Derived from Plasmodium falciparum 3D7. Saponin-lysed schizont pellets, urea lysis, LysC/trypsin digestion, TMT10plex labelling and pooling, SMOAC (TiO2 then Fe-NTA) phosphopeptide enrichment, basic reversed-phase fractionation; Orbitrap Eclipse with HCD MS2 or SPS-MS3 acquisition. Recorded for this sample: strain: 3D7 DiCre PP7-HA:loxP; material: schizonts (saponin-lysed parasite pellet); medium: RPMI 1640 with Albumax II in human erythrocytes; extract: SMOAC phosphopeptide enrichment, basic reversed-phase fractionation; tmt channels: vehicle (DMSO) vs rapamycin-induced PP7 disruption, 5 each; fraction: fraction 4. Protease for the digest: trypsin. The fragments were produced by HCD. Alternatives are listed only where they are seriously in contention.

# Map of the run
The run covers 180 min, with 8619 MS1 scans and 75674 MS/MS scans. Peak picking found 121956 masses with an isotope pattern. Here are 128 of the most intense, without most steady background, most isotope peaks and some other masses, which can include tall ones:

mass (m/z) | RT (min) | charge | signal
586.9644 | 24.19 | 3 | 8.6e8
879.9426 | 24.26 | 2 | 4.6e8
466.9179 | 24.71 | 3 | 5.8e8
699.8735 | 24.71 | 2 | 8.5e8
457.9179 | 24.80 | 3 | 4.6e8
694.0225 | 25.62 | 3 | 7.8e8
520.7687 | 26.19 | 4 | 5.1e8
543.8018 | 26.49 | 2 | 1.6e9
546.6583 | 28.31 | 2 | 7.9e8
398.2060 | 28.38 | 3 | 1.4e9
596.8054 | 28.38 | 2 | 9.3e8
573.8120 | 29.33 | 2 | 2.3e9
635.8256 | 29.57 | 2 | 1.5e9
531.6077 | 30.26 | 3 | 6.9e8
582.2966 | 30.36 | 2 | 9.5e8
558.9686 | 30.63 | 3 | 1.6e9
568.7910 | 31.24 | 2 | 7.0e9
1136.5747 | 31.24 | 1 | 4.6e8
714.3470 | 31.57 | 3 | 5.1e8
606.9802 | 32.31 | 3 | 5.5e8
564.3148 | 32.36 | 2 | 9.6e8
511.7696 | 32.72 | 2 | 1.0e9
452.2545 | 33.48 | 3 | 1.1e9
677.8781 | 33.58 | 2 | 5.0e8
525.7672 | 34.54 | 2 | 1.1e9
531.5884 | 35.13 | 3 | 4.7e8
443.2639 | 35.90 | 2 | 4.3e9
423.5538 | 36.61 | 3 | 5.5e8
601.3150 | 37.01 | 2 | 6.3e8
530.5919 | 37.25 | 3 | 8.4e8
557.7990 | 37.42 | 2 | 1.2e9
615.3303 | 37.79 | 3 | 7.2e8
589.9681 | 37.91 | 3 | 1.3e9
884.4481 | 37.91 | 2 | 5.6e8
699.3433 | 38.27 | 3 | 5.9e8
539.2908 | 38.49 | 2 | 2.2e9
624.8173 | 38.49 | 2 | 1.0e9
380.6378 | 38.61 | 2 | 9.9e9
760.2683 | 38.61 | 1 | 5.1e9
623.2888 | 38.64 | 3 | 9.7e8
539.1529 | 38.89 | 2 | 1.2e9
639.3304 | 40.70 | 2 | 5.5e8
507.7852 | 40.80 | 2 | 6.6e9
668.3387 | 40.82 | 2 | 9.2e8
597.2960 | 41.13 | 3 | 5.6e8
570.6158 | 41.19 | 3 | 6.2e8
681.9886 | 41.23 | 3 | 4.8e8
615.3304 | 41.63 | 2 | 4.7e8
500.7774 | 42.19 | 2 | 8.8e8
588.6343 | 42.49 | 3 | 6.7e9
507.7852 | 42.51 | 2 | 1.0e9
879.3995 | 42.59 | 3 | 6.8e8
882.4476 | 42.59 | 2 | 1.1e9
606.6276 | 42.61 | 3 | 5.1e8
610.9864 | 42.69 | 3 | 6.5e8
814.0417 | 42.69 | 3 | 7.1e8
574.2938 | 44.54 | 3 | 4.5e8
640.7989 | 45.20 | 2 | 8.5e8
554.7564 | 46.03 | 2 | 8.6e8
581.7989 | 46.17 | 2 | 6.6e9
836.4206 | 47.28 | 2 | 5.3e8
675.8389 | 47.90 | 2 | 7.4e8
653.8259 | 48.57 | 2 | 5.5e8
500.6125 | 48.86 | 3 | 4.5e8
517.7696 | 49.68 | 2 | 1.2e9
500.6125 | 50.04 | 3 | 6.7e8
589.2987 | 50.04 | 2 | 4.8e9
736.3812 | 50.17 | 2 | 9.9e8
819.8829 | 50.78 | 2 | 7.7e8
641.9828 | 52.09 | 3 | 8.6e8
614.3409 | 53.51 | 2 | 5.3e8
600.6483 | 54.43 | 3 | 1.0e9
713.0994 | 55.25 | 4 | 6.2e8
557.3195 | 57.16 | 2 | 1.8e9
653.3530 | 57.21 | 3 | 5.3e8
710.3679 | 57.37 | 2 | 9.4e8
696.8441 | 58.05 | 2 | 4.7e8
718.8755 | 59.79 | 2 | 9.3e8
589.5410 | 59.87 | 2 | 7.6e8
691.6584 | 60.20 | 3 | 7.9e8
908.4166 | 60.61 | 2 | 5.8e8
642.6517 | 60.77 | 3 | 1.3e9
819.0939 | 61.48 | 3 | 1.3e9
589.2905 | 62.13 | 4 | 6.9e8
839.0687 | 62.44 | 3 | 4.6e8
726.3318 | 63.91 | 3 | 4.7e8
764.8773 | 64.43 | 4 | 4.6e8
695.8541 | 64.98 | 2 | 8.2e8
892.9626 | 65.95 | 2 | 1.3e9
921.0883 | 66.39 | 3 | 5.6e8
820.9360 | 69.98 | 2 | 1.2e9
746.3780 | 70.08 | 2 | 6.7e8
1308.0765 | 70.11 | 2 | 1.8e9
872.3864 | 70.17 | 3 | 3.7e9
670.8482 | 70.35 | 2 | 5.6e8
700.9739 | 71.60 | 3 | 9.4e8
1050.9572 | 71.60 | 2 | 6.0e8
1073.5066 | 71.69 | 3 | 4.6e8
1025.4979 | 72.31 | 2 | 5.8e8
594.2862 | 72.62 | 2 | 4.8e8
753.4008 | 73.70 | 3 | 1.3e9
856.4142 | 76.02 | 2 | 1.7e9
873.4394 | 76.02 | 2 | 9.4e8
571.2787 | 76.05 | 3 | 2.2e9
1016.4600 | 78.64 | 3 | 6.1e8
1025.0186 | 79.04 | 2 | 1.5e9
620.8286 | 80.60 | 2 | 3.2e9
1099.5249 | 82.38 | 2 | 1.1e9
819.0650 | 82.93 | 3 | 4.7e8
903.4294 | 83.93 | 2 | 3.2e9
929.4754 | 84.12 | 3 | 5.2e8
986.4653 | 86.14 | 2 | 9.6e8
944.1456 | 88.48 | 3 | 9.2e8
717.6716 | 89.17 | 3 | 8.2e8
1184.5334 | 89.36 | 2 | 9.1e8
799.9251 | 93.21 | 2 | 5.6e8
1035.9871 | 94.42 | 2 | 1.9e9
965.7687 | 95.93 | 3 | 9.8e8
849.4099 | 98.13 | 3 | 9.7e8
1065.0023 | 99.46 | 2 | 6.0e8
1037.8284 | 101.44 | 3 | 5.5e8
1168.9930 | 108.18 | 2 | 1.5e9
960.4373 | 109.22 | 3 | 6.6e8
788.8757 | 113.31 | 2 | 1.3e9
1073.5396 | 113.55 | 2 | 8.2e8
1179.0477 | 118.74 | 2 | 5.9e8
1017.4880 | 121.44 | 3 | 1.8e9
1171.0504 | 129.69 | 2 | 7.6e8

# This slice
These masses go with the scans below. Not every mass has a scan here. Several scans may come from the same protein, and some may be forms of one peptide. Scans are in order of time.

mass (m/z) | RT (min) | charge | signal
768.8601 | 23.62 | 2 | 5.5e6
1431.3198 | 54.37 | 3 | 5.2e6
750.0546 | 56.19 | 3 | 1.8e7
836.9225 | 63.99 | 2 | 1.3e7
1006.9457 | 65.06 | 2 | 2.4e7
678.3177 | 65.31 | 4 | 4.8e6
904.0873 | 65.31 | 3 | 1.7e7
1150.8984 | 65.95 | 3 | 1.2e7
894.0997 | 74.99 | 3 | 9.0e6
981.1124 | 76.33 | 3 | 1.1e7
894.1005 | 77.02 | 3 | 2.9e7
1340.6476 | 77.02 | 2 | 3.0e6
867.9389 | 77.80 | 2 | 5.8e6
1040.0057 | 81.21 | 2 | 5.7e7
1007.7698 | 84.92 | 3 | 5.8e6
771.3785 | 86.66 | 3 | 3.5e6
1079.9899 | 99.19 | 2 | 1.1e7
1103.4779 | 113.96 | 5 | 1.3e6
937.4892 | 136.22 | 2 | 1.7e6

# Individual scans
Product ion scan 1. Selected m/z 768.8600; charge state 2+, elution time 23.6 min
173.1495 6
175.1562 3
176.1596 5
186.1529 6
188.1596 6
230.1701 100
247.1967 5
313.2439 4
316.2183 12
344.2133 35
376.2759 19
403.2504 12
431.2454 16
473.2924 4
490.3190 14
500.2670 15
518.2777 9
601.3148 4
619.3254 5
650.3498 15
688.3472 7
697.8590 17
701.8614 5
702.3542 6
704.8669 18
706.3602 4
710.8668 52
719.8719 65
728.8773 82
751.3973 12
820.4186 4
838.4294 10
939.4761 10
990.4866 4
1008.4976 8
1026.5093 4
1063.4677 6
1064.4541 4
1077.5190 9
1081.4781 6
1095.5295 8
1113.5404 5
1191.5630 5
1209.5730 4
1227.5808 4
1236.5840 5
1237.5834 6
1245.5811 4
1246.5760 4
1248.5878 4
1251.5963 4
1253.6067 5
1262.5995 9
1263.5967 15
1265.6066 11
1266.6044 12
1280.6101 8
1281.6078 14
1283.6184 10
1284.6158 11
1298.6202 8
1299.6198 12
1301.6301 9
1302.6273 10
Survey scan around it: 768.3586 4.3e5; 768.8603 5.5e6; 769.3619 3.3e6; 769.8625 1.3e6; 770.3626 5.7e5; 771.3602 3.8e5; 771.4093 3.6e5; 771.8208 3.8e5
Annotation: 230.1701: intact tag; 316.2183: a1; 344.2133: b1; 376.2759: y1; 403.2504: a2; 431.2454: b2; 473.2924: y2-NH3; 490.3190: y2; 500.2670: b3-H2O; 518.2777: b3; 601.3148: b4-H2O; 619.3254: b4; 650.3498: y3; 688.3472: b5-H3PO4; 719.8719: p-H3PO4²⁺; 751.3973: y4; 820.4186: y5-H3PO4; 1008.4976: y7-H3PO4; 1063.4677: b8-H3PO4; 1095.5295: y8-H3PO4
Proposed sequence: [TMT6plex]-NSSTS[Phospho]TC[Carbamidomethyl]NK[TMT6plex] [tentative] / [TMT6plex]-NSS[Phospho]TSTC[Carbamidomethyl]NK[TMT6plex] [doubtful] / [TMT6plex]-NSST[Phospho]STC[Carbamidomethyl]NK[TMT6plex] [doubtful] / [TMT6plex]-NSSTST[Phospho]C[Carbamidomethyl]NK[TMT6plex] [doubtful]
Source protein: Uncharacterized protein (PF3D7_0108300, Q8I259)

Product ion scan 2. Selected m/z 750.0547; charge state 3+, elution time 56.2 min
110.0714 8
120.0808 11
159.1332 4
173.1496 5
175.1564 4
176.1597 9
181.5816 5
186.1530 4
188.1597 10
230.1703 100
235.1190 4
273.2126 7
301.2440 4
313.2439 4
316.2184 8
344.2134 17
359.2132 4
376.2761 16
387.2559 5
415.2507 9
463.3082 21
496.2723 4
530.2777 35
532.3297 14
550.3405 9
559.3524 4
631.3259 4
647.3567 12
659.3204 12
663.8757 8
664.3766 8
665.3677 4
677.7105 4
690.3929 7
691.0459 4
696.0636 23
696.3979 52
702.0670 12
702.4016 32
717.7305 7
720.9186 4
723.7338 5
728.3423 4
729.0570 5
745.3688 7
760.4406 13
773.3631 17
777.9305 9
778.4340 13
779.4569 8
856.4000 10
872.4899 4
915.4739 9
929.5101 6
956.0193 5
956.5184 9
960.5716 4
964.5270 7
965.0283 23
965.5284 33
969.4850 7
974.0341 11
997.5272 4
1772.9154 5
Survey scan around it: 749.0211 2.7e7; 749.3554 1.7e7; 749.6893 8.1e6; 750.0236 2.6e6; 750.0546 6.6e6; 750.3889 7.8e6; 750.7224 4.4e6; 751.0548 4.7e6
Annotation: 230.1703: intact tag; 316.2184: a1; 344.2134: b1; 376.2761: y1; 387.2559: a2; 415.2507: b2; 463.3082: y2; 530.2777: b3; 532.3297: y3-H3PO4; 559.3524: y6-H3PO4²⁺; 631.3259: a4; 647.3567: y4-H3PO4; 659.3204: b4; 745.3688: a5; 760.4406: y5-H3PO4; 773.3631: b5; 856.4000: b6-CH4SO; 969.4850: b7-CH4SO
Proposed sequence: [TMT6plex]-NADENM[Oxidation]IK[TMT6plex]LDS[Phospho]SK[TMT6plex] [confident]
Source protein: Uncharacterized protein (PF3D7_0108300, Q8I259)

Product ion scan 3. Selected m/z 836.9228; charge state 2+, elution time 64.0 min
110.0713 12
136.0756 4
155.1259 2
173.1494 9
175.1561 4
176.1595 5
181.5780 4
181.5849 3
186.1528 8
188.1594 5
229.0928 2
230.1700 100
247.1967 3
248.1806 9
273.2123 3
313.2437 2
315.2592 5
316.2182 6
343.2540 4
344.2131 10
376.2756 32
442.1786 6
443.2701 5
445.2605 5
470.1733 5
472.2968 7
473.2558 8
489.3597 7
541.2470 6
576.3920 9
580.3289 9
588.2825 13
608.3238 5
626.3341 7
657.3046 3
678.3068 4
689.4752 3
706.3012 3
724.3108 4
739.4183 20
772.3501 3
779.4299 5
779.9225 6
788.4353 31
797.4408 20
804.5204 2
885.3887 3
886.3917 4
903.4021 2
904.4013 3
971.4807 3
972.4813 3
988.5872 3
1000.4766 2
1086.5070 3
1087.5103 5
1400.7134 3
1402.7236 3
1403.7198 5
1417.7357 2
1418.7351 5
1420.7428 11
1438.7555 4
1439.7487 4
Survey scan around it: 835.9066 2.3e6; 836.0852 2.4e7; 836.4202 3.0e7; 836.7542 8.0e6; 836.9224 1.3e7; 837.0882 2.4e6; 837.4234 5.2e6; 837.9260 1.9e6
Annotation: 230.1700: intact tag; 316.2182: a1; 344.2131: b1; 376.2756: y1; 445.2605: a2; 473.2558: b2; 489.3597: y2; 576.3920: y3; 588.2825: b3; 657.3046: b4-H3PO4; 689.4752: y4; 885.3887: b6-H3PO4; 886.3917: b6-H3PO4 iso1
Proposed sequence: [TMT6plex]-NEDS[Phospho]NNLSLK[TMT6plex] via the M+1 peak [confident]
Source protein: Sox C-terminal domain-containing protein (PF3D7_1138000, Q8IHY4)

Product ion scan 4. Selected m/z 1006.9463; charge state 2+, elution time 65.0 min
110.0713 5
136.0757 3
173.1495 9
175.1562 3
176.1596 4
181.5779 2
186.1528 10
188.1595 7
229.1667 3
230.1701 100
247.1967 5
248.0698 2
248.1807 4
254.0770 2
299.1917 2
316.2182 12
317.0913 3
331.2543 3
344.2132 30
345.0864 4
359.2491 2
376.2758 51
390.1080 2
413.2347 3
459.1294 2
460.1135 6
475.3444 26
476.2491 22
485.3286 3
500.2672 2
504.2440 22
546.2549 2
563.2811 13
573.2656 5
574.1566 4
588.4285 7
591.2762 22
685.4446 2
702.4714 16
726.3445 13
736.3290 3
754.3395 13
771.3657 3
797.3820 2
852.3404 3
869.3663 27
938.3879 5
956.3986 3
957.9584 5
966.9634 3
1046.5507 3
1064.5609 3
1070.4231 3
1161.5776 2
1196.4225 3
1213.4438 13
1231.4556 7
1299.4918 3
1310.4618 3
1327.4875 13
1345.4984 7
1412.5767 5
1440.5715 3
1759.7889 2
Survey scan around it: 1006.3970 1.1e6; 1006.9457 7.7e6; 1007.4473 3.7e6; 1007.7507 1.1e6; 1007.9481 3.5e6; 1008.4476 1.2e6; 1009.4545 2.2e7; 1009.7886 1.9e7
Annotation: 136.0757: immonium Y; 230.1701: intact tag; 248.0698: int(C[Carbamidomethyl]S); 316.2182: a1; 344.2132: b1; 359.2491: y1-NH3; 376.2758: y1; 390.1080: int(C[Carbamidomethyl]DN); 475.3444: y2; 476.2491: a2; 504.2440: b2; 563.2811: a3; 573.2656: b3-H2O; 588.4285: y3; 591.2762: b3; 685.4446: y4-NH3; 702.4714: y4; 726.3445: a4; 736.3290: b4-H2O; 754.3395: b4; 852.3404: b5-NH3; 869.3663: b5; 938.3879: b6-H3PO4; 957.9584: p-H3PO4²⁺; 1046.5507: y7-H3PO4; 1161.5776: y8-H3PO4; 1213.4438: b8-H3PO4; 1327.4875: b9-H3PO4; 1440.5715: b10-H3PO4
Proposed sequence: [TMT6plex]-NC[Carbamidomethyl]SYDS[Phospho]C[Carbamidomethyl]DNIVK[TMT6plex] [confident]
Source protein: Sox C-terminal domain-containing protein (PF3D7_1138000, Q8IHY4)

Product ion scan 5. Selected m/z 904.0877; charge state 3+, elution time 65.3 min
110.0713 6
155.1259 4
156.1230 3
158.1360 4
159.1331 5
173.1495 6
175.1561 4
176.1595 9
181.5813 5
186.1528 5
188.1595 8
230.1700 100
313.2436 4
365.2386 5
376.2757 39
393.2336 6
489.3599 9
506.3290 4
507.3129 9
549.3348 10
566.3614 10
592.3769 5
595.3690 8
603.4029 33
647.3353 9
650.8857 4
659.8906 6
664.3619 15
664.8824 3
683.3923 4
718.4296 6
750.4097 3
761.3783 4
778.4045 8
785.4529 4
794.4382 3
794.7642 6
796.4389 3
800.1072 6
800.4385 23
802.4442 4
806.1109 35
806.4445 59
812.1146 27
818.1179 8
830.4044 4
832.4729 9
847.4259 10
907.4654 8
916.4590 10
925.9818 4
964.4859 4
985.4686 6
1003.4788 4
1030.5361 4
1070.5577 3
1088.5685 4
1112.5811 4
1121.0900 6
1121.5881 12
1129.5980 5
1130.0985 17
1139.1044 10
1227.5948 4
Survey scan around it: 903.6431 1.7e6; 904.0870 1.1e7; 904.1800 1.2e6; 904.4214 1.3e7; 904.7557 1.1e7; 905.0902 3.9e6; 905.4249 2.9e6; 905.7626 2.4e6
Annotation: 230.1700: intact tag; 365.2386: a1; 376.2757: y1; 393.2336: b1; 489.3599: y2; 549.3348: b2; 595.3690: y6²⁺; 603.4029: y3; 647.3353: b3-NH3; 650.8857: y7-H2O²⁺; 659.8906: y7²⁺; 664.3619: b3; 718.4296: y4; 750.4097: a4; 761.3783: b4-NH3; 778.4045: b4; 832.4729: y5; 847.4259: b5-H3PO4
Proposed sequence: [TMT6plex]-YRDNS[Phospho]S[Phospho]S[Phospho]IEK[TMT6plex]NDNIK[TMT6plex] [confident]
Source protein: RanBP2-type domain-containing protein (PF3D7_0722000, Q8IBN2)

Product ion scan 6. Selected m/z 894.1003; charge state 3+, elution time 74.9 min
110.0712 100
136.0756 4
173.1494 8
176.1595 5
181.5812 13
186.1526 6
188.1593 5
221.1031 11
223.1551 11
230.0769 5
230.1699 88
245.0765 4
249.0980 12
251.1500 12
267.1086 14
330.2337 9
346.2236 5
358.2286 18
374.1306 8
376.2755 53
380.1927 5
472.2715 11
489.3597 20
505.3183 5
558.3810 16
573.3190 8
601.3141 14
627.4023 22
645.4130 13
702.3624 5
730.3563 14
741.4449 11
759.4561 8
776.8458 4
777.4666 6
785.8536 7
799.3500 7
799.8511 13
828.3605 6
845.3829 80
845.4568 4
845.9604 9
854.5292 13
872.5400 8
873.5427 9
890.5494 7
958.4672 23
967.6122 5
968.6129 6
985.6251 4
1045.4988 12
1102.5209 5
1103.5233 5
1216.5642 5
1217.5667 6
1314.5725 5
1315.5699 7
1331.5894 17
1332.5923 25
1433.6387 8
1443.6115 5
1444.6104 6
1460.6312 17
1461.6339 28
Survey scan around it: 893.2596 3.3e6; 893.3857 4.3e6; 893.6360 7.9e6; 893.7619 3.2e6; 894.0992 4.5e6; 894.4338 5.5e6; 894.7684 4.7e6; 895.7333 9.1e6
Annotation: 110.0712: immonium H; 223.1551: int(HL-CO); 230.0769: int(ND); 230.1699: intact tag; 245.0765: int(ED); 249.0980: int(EH-H2O); 251.1500: int(HL); 267.1086: int(EH); 330.2337: a1; 358.2286: b1; 374.1306: int(SGND); 376.2755: y1; 380.1927: int(EHL); 472.2715: b2; 489.3597: y2; 558.3810: y3-H3PO4; 573.3190: a3; 601.3141: b3; 645.4130: y4-H3PO4; 702.3624: a4; 730.3563: b4; 759.4561: y5-H3PO4; 799.3500: b12²⁺; 799.8511: b12²⁺ iso1; 828.3605: b5-NH3; 845.3829: b5; 872.5400: y6-H3PO4; 958.4672: b6; 985.6251: y7-H3PO4; 1045.4988: b7; 1102.5209: b8; 1103.5233: b8 iso1; 1216.5642: b9; 1217.5667: b9 iso1; 1314.5725: b10-NH3; 1315.5699: b10-NH3 iso1; 1331.5894: b10; 1332.5923: b10 iso1; 1443.6115: b11-NH3; 1444.6104: b11-NH3 iso1; 1460.6312: b11; 1461.6339: b11 iso1
Proposed sequence: [TMT6plex]-QNEEDISGNDEHLLNSS[Phospho]IK[TMT6plex] [fairly confident] / [TMT6plex]-QNEEDISGNDEHLLNS[Phospho]SIK[TMT6plex] [doubtful]
Source protein: Protein transport protein SEC31 (PF3D7_0214100, O96221)

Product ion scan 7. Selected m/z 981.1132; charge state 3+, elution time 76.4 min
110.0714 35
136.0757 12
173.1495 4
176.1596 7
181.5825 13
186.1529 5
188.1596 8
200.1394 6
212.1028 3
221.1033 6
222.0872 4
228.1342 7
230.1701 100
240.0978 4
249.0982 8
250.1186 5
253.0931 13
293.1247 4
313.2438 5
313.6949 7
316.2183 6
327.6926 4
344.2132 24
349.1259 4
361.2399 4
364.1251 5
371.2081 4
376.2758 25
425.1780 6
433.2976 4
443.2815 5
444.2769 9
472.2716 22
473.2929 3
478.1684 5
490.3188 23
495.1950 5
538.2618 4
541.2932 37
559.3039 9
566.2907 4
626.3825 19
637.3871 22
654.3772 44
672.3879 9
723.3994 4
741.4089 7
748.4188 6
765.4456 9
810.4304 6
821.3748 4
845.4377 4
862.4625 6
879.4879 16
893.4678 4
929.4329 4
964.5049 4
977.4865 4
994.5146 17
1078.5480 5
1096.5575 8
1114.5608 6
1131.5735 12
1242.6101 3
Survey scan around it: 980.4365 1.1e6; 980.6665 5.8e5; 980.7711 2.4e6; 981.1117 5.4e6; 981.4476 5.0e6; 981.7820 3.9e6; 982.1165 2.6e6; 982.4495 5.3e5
Annotation: 110.0714: immonium H; 136.0757: immonium Y; 200.1394: int(NL-CO); 228.1342: int(NL); 230.1701: intact tag; 253.0931: int(HD); 316.2183: a1; 344.2132: b1; 376.2758: y1; 444.2769: a2; 472.2716: b2; 473.2929: y2-NH3; 490.3188: y2; 495.1950: int(QHDN); 541.2932: b3-H2O; 559.3039: b3; 566.2907: y7²⁺; 637.3871: y3; 654.3772: b4-H2O; 672.3879: b4; 741.4089: b5-H3PO4; 748.4188: y4-NH3; 765.4456: y4; 821.3748: b5-H2O; 862.4625: y5-NH3; 879.4879: y5; 977.4865: y6-NH3; 994.5146: y6; 1131.5735: y7; 1242.6101: y8-NH3
Proposed sequence: [TMT6plex]-NQSIS[Phospho]S[Phospho]TANLNYQHDNQFNK[TMT6plex] [doubtful] / [TMT6plex]-NQSIS[Phospho]STANLNY[Phospho]QHDNQFNK[TMT6plex] [doubtful] / [TMT6plex]-NQS[Phospho]ISSTANLNY[Phospho]QHDNQFNK[TMT6plex] [doubtful] / [TMT6plex]-NQSIS[Phospho]ST[Phospho]ANLNYQHDNQFNK[TMT6plex] [doubtful]
Source protein: Protein transport protein SEC31 (PF3D7_0214100, O96221), if the peptide is right

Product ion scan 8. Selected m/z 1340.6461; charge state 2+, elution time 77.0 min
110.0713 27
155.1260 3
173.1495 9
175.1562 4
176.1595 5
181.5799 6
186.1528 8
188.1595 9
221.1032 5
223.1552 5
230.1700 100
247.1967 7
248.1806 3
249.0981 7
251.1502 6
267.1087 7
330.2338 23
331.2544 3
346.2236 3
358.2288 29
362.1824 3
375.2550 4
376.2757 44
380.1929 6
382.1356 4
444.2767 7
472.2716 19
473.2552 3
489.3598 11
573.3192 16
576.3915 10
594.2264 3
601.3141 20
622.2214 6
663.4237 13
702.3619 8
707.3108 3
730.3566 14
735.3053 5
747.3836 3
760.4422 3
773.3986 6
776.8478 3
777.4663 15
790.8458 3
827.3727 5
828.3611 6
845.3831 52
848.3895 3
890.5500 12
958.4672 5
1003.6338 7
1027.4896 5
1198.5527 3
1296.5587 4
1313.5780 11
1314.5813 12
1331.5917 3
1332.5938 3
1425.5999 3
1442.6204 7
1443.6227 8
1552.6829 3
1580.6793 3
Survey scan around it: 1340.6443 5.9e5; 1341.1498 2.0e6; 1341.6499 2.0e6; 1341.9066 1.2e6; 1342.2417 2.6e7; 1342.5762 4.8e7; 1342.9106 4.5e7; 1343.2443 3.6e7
The same neutral mass as scan 6, at another charge, but 2 min later. A modification may sit on another residue here, which would move the fragments between the two sites. The peaks in common include that scan's b1, b2, b3, b4, b5, b6, y1 and y2.
Annotation: 110.0713: immonium H; 223.1552: int(HL-CO); 230.1700: intact tag; 249.0981: int(EH-H2O); 251.1502: int(HL); 267.1087: int(EH); 330.2338: a1; 358.2288: b1; 362.1824: int(EHL-H2O); 376.2757: y1; 380.1929: int(EHL); 382.1356: int(DEH); 444.2767: a2; 472.2716: b2; 489.3598: y2; 573.3192: a3; 576.3915: y3; 601.3141: b3; 663.4237: y4; 702.3619: a4; 730.3566: b4; 760.4422: y5-NH3; 777.4663: y5; 827.3727: b5-H2O; 828.3611: b5-NH3; 845.3831: b5; 890.5500: y6; 958.4672: b6; 1003.6338: y7; 1027.4896: b7-H3PO4; 1198.5527: b9-H3PO4; 1313.5780: b10-H3PO4; 1314.5813: b10-H3PO4 iso1; 1442.6204: b11-H3PO4; 1443.6227: b11-H3PO4 iso1
Proposed sequence: [TMT6plex]-QNEEDIS[Phospho]GNDEHLLNSSIK[TMT6plex] [confident]
Source protein: Protein transport protein SEC31 (PF3D7_0214100, O96221)

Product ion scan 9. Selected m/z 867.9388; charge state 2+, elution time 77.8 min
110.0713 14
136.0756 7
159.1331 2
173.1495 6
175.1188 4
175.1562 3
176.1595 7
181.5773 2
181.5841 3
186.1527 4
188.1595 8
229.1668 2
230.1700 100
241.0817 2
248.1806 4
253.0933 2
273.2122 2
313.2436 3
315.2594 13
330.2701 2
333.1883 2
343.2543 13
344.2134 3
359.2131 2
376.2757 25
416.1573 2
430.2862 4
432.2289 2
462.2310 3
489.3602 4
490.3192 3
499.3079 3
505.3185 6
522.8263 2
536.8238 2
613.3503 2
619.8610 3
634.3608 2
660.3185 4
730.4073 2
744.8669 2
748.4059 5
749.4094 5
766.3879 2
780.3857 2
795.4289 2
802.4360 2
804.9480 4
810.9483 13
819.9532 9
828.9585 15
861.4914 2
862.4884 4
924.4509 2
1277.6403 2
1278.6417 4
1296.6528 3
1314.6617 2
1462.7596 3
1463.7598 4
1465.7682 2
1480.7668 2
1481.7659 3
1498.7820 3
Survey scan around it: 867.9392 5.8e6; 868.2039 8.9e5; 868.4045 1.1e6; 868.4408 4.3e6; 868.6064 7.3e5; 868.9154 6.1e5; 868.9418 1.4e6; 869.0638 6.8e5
Annotation: 136.0756: immonium Y; 230.1700: intact tag; 315.2594: a1; 343.2543: b1; 376.2757: y1; 430.2862: b2; 499.3079: b3-H3PO4; 505.3185: y2; 613.3503: b4-H3PO4; 634.3608: y3; 748.4059: y4; 861.4914: y5
Proposed sequence: [TMT6plex]-ISS[Phospho]NYINEEK[TMT6plex] [tentative] / [TMT6plex]-ISSNY[Phospho]INEEK[TMT6plex] [tentative]
Source protein: RanBP2-type domain-containing protein (PF3D7_0722000, Q8IBN2)

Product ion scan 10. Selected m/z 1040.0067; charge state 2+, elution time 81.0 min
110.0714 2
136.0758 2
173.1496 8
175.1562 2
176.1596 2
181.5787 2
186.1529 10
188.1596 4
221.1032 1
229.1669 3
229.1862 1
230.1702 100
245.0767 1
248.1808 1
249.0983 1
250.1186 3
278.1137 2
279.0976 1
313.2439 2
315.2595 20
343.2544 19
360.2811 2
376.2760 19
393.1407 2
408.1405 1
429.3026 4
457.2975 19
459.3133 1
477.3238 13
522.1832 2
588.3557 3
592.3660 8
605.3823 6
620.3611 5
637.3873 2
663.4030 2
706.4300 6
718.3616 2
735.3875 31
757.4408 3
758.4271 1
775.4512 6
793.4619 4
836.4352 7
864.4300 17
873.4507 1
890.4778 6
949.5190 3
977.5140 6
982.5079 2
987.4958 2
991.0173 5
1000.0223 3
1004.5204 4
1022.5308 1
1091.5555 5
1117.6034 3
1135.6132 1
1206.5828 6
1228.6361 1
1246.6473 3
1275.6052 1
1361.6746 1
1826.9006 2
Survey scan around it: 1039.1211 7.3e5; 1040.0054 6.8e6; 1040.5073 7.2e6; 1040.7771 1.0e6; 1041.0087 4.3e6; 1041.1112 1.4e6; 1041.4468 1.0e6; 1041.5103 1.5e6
Annotation: 136.0758: immonium Y; 230.1702: intact tag; 245.0767: int(DE); 250.1186: int(NY-CO); 278.1137: int(NY); 279.0976: int(YD); 315.2595: a1; 343.2544: b1; 376.2760: y1; 393.1407: int(NYD); 408.1405: int(YDE); 429.3026: a2; 457.2975: b2; 459.3133: y2-H2O; 477.3238: y2; 522.1832: int(NYDE); 588.3557: y3-NH3; 592.3660: a3; 605.3823: y3; 620.3611: b3; 706.4300: y4; 718.3616: b4-NH3; 735.3875: b4; 775.4512: y5-H3PO4; 836.4352: a5; 864.4300: b5; 890.4778: y6-H3PO4; 949.5190: a6; 977.5140: b6; 991.0173: p-H3PO4²⁺; 1004.5204: y7-H3PO4; 1091.5555: b7; 1117.6034: y8-H3PO4; 1206.5828: b8; 1246.6473: y9-H3PO4; 1275.6052: b9-H3PO4; 1361.6746: y10-H3PO4
Proposed sequence: [TMT6plex]-INYDELNDS[Phospho]TQTK[TMT6plex] [confident]
Source protein: Sox C-terminal domain-containing protein (PF3D7_1138000, Q8IHY4)

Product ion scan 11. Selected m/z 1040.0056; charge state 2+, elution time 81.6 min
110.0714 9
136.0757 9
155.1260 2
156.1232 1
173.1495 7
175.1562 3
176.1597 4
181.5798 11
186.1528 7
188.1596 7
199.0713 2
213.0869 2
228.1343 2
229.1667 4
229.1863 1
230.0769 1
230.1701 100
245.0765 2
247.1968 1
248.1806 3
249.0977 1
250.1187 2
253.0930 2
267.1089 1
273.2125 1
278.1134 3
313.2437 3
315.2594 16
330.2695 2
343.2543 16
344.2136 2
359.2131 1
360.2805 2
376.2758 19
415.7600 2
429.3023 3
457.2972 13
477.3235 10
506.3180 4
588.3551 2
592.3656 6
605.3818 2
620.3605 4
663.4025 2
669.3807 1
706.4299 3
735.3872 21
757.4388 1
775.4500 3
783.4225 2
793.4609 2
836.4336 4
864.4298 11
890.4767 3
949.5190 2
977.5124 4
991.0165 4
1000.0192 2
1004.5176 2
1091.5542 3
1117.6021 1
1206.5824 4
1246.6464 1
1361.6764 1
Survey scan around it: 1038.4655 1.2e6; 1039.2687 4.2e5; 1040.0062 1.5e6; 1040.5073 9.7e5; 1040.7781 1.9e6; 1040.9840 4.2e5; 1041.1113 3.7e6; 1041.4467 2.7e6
Same precursor as scan 10. Shared peaks include that scan's b5, b6, b7, b8, y1, y2, y3 and y4.
Annotation: 136.0757: immonium Y; 228.1343: int(LN); 230.0769: int(ND); 230.1701: intact tag; 245.0765: int(DE); 250.1187: int(NY-CO); 278.1134: int(NY); 315.2594: a1; 343.2543: b1; 376.2758: y1; 429.3023: a2; 457.2972: b2; 477.3235: y2; 588.3551: y3-NH3; 592.3656: a3; 605.3818: y3; 620.3605: b3; 706.4299: y4; 735.3872: b4; 775.4500: y5-H3PO4; 836.4336: a5; 864.4298: b5; 890.4767: y6-H3PO4; 949.5190: a6; 977.5124: b6; 991.0165: p-H3PO4²⁺; 1004.5176: y7-H3PO4; 1091.5542: b7; 1117.6021: y8-H3PO4; 1206.5824: b8; 1246.6464: y9-H3PO4; 1361.6764: y10-H3PO4
Proposed sequence: [TMT6plex]-INYDELNDS[Phospho]TQTK[TMT6plex] [confident]
Source protein: Sox C-terminal domain-containing protein (PF3D7_1138000, Q8IHY4)

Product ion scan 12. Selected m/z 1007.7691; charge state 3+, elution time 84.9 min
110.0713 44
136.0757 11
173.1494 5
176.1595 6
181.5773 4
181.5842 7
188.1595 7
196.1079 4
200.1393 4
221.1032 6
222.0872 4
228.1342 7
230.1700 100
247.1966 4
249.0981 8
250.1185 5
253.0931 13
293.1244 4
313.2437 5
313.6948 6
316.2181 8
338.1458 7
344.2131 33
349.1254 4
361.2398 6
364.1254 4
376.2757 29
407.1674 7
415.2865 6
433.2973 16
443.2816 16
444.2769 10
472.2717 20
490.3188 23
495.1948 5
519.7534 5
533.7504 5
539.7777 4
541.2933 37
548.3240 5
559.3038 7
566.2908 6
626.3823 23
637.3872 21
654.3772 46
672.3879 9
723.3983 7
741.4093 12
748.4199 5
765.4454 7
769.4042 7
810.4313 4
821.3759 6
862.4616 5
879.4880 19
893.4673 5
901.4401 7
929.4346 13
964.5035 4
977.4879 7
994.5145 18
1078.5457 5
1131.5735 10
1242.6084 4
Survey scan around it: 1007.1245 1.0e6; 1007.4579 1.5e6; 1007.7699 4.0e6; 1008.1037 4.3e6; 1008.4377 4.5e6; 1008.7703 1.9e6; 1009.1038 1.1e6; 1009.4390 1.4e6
Annotation: 110.0713: immonium H; 136.0757: immonium Y; 200.1393: int(NL-CO); 228.1342: int(NL); 230.1700: intact tag; 253.0931: int(HD); 316.2181: a1; 344.2131: b1; 376.2757: y1; 444.2769: a2; 472.2717: b2; 490.3188: y2; 495.1948: int(QHDN); 541.2933: b3-H2O; 559.3038: b3; 566.2908: y7²⁺; 637.3872: y3; 654.3772: b4-H2O; 672.3879: b4; 741.4093: b5-H3PO4; 748.4199: y4-NH3; 765.4454: y4; 821.3759: b5-H2O; 862.4616: y5-NH3; 879.4880: y5; 977.4879: y6-NH3; 994.5145: y6; 1131.5735: y7; 1242.6084: y8-NH3
Proposed sequence: [TMT6plex]-NQSIS[Phospho]S[Phospho]T[Phospho]ANLNYQHDNQFNK[TMT6plex] [tentative] / [TMT6plex]-NQSIS[Phospho]S[Phospho]TANLNY[Phospho]QHDNQFNK[TMT6plex] [doubtful] / [TMT6plex]-NQSIS[Phospho]ST[Phospho]ANLNY[Phospho]QHDNQFNK[TMT6plex] [doubtful] / [TMT6plex]-NQS[Phospho]ISS[Phospho]T[Phospho]ANLNYQHDNQFNK[TMT6plex] [doubtful]
Source protein: Protein transport protein SEC31 (PF3D7_0214100, O96221)

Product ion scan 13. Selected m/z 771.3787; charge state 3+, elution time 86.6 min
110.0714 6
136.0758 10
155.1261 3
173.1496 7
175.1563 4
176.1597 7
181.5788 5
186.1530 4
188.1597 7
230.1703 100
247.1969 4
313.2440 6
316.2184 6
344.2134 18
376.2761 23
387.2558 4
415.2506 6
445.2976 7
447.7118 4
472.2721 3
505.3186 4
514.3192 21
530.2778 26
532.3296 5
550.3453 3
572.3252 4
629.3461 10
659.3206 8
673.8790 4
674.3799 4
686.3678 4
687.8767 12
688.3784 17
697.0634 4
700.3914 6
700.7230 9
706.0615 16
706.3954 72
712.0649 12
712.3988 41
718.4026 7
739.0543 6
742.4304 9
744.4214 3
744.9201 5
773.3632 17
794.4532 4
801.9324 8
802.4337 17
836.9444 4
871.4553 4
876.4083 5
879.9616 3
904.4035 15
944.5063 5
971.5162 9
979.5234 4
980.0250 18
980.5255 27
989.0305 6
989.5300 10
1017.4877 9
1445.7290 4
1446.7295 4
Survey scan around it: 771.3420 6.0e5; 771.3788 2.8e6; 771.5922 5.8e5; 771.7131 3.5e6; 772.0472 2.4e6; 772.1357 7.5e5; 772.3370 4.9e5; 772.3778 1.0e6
Relative to scan 2, the neutral mass is about 63.97 Da heavier. The peaks in common include scan 2's b1, b2, b3, b4, b5 and y1.
Annotation: 230.1703: intact tag; 316.2184: a1; 344.2134: b1; 376.2761: y1; 387.2558: a2; 415.2506: b2; 445.2976: y2-H3PO4; 530.2778: b3; 659.3206: b4; 687.8767: b8²⁺; 688.3784: b8²⁺ iso1; 744.4214: b9²⁺; 744.9201: b9²⁺ iso1; 773.3632: b5; 801.9324: b10²⁺; 876.4083: a6; 904.4035: b6; 1017.4877: b7
Proposed sequence: [TMT6plex]-NADENMIK[TMT6plex]LDS[Phospho]S[Phospho]K[TMT6plex] [confident]
Source protein: Uncharacterized protein (PF3D7_0108300, Q8I259)

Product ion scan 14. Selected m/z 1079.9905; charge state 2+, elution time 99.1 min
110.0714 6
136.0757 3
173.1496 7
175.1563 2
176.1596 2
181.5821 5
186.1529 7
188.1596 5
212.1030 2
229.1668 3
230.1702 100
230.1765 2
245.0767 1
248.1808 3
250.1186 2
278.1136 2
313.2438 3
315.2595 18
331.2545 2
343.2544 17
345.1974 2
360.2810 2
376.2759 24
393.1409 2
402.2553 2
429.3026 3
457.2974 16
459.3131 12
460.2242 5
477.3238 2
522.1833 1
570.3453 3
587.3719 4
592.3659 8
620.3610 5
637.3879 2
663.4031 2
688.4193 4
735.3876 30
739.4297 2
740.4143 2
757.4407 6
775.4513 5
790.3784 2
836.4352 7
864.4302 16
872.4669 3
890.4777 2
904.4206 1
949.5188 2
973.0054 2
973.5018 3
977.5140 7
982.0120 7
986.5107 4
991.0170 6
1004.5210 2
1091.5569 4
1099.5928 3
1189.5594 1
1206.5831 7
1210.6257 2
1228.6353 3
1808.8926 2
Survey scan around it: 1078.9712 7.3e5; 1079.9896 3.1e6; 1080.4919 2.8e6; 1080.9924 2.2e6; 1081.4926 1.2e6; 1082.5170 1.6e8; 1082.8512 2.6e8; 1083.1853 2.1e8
Compared with scan 10, this peptide measures about 79.97 Da heavier. The peaks in common include scan 10's b2, b3, b4, b5, b6, b7, b8 and y1.
Annotation: 136.0757: immonium Y; 230.1702: intact tag; 245.0767: int(DE); 250.1186: int(NY-CO); 278.1136: int(NY); 315.2595: a1; 343.2544: b1; 376.2759: y1; 393.1409: int(NYD); 429.3026: a2; 457.2974: b2; 459.3131: y2-H3PO4; 522.1833: int(NYDE); 587.3719: y3-H3PO4; 592.3659: a3; 620.3610: b3; 688.4193: y4-H3PO4; 735.3876: b4; 836.4352: a5; 864.4302: b5; 949.5188: a6; 977.5140: b6; 1091.5569: b7; 1189.5594: b8-NH3; 1206.5831: b8
Proposed sequence: [TMT6plex]-INYDELNDS[Phospho]TQT[Phospho]K[TMT6plex] [tentative] / [TMT6plex]-INYDELNDS[Phospho]T[Phospho]QTK[TMT6plex] [tentative]
Source protein: Sox C-terminal domain-containing protein (PF3D7_1138000, Q8IHY4)

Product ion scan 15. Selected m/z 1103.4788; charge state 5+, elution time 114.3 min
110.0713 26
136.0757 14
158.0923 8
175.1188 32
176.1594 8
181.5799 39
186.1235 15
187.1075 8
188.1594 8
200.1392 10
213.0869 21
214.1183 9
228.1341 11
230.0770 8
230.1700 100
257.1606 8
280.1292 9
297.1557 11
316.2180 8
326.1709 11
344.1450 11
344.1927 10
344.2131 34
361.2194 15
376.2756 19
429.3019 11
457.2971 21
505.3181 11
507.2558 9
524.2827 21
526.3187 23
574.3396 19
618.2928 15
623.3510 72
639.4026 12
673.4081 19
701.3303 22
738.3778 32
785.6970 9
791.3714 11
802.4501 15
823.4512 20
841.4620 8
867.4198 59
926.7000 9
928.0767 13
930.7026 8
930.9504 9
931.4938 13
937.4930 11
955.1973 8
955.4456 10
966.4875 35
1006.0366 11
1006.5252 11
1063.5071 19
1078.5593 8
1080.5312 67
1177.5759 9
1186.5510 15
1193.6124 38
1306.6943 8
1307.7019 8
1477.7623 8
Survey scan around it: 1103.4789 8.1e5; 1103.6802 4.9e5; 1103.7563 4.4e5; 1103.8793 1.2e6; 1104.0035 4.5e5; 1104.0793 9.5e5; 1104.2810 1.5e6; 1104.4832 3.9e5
Annotation: no ion series assigned
Proposed sequence: no confident match

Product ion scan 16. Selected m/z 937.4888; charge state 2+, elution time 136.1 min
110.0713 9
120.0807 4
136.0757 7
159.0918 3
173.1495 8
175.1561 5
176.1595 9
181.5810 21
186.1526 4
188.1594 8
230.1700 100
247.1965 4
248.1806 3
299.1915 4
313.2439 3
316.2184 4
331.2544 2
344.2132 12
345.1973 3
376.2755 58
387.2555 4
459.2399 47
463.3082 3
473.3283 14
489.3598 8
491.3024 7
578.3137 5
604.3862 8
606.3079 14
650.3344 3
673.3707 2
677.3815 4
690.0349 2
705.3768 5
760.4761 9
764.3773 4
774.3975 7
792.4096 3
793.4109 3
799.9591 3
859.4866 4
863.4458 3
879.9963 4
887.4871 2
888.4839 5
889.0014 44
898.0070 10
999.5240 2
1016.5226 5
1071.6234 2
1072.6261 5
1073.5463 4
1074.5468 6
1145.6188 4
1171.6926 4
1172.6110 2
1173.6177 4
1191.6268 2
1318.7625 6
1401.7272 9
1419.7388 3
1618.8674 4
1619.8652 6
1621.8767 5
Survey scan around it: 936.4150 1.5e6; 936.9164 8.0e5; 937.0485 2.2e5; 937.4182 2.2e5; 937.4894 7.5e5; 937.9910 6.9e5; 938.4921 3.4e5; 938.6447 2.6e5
Annotation: 120.0807: immonium F; 230.1700: intact tag; 316.2184: a1; 344.2132: b1; 376.2755: y1; 459.2399: b2; 491.3024: y2; 578.3137: a3; 604.3862: y3; 606.3079: b3; 677.3815: a4; 705.3768: b4; 760.4761: y5; 774.3975: b5-H3PO4; 887.4871: b6-H3PO4; 1016.5226: b7-H3PO4; 1071.6234: y8-H3PO4; 1073.5463: b8-H3PO4; 1172.6110: b9-H3PO4
Proposed sequence: [TMT6plex]-NDFVS[Phospho]LEGVLDK[TMT6plex] [confident]
Source protein: Uncharacterized protein (PF3D7_0108300, Q8I259)

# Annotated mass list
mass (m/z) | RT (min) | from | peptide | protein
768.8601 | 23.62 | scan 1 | [TMT6plex]-NSSTS[Phospho]TC[Carbamidomethyl]NK[TMT6plex] (site uncertain) | Uncharacterized protein (Q8I259)
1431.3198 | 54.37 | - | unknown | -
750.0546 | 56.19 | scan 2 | [TMT6plex]-NADENM[Oxidation]IK[TMT6plex]LDS[Phospho]SK[TMT6plex] | Uncharacterized protein (Q8I259)
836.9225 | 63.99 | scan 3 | [TMT6plex]-NEDS[Phospho]NNLSLK[TMT6plex] via the M+1 peak | Sox C-terminal domain-containing protein (Q8IHY4)
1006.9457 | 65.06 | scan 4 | [TMT6plex]-NC[Carbamidomethyl]SYDS[Phospho]C[Carbamidomethyl]DNIVK[TMT6plex] | Sox C-terminal domain-containing protein (Q8IHY4)
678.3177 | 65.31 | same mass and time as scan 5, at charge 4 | [TMT6plex]-YRDNS[Phospho]S[Phospho]S[Phospho]IEK[TMT6plex]NDNIK[TMT6plex] | RanBP2-type domain-containing protein (Q8IBN2)
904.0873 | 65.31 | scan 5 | [TMT6plex]-YRDNS[Phospho]S[Phospho]S[Phospho]IEK[TMT6plex]NDNIK[TMT6plex] | RanBP2-type domain-containing protein (Q8IBN2)
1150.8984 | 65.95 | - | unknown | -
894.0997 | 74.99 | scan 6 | [TMT6plex]-QNEEDISGNDEHLLNSS[Phospho]IK[TMT6plex] (site uncertain) | Protein transport protein SEC31 (O96221)
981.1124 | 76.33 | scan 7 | [TMT6plex]-NQSIS[Phospho]S[Phospho]TANLNYQHDNQFNK[TMT6plex] (only a guess) | Protein transport protein SEC31 (O96221), if the peptide is right
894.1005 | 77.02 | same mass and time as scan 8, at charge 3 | [TMT6plex]-QNEEDIS[Phospho]GNDEHLLNSSIK[TMT6plex] | Protein transport protein SEC31 (O96221)
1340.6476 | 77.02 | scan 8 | [TMT6plex]-QNEEDIS[Phospho]GNDEHLLNSSIK[TMT6plex] | Protein transport protein SEC31 (O96221)
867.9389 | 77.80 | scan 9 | [TMT6plex]-ISS[Phospho]NYINEEK[TMT6plex] (site uncertain) | RanBP2-type domain-containing protein (Q8IBN2)
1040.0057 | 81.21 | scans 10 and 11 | [TMT6plex]-INYDELNDS[Phospho]TQTK[TMT6plex] | Sox C-terminal domain-containing protein (Q8IHY4)
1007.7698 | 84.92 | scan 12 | [TMT6plex]-NQSIS[Phospho]S[Phospho]T[Phospho]ANLNYQHDNQFNK[TMT6plex] (site uncertain) | Protein transport protein SEC31 (O96221)
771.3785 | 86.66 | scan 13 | [TMT6plex]-NADENMIK[TMT6plex]LDS[Phospho]S[Phospho]K[TMT6plex] | Uncharacterized protein (Q8I259)
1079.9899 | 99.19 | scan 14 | [TMT6plex]-INYDELNDS[Phospho]TQT[Phospho]K[TMT6plex] (site uncertain) | Sox C-terminal domain-containing protein (Q8IHY4)
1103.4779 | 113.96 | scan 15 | unknown | -
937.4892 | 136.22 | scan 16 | [TMT6plex]-NDFVS[Phospho]LEGVLDK[TMT6plex] | Uncharacterized protein (Q8I259)

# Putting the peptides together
- Scans 1, 2, 13 and 16: 3 peptides of Uncharacterized protein (PF3D7_0108300, Q8I259). These scans cover residues 252-263, 274-286 and 499-507 of its 2221 residues.
- Scans 3, 4, 10, 11 and 14: 3 peptides of Sox C-terminal domain-containing protein (PF3D7_1138000, Q8IHY4). These scans cover residues 1942-1966 and 2649-2658 of its 2849 residues.
- Scans 5 and 9: 2 peptides of RanBP2-type domain-containing protein (PF3D7_0722000, Q8IBN2). These scans cover residues 122-136 and 158-167 of its 245 residues.
- Scans 6, 8 and 12: 2 peptides of Protein transport protein SEC31 (PF3D7_0214100, O96221). These scans cover residues 657-675 and 1241-1260 of its 1471 residues. Scan 7 may belong here too.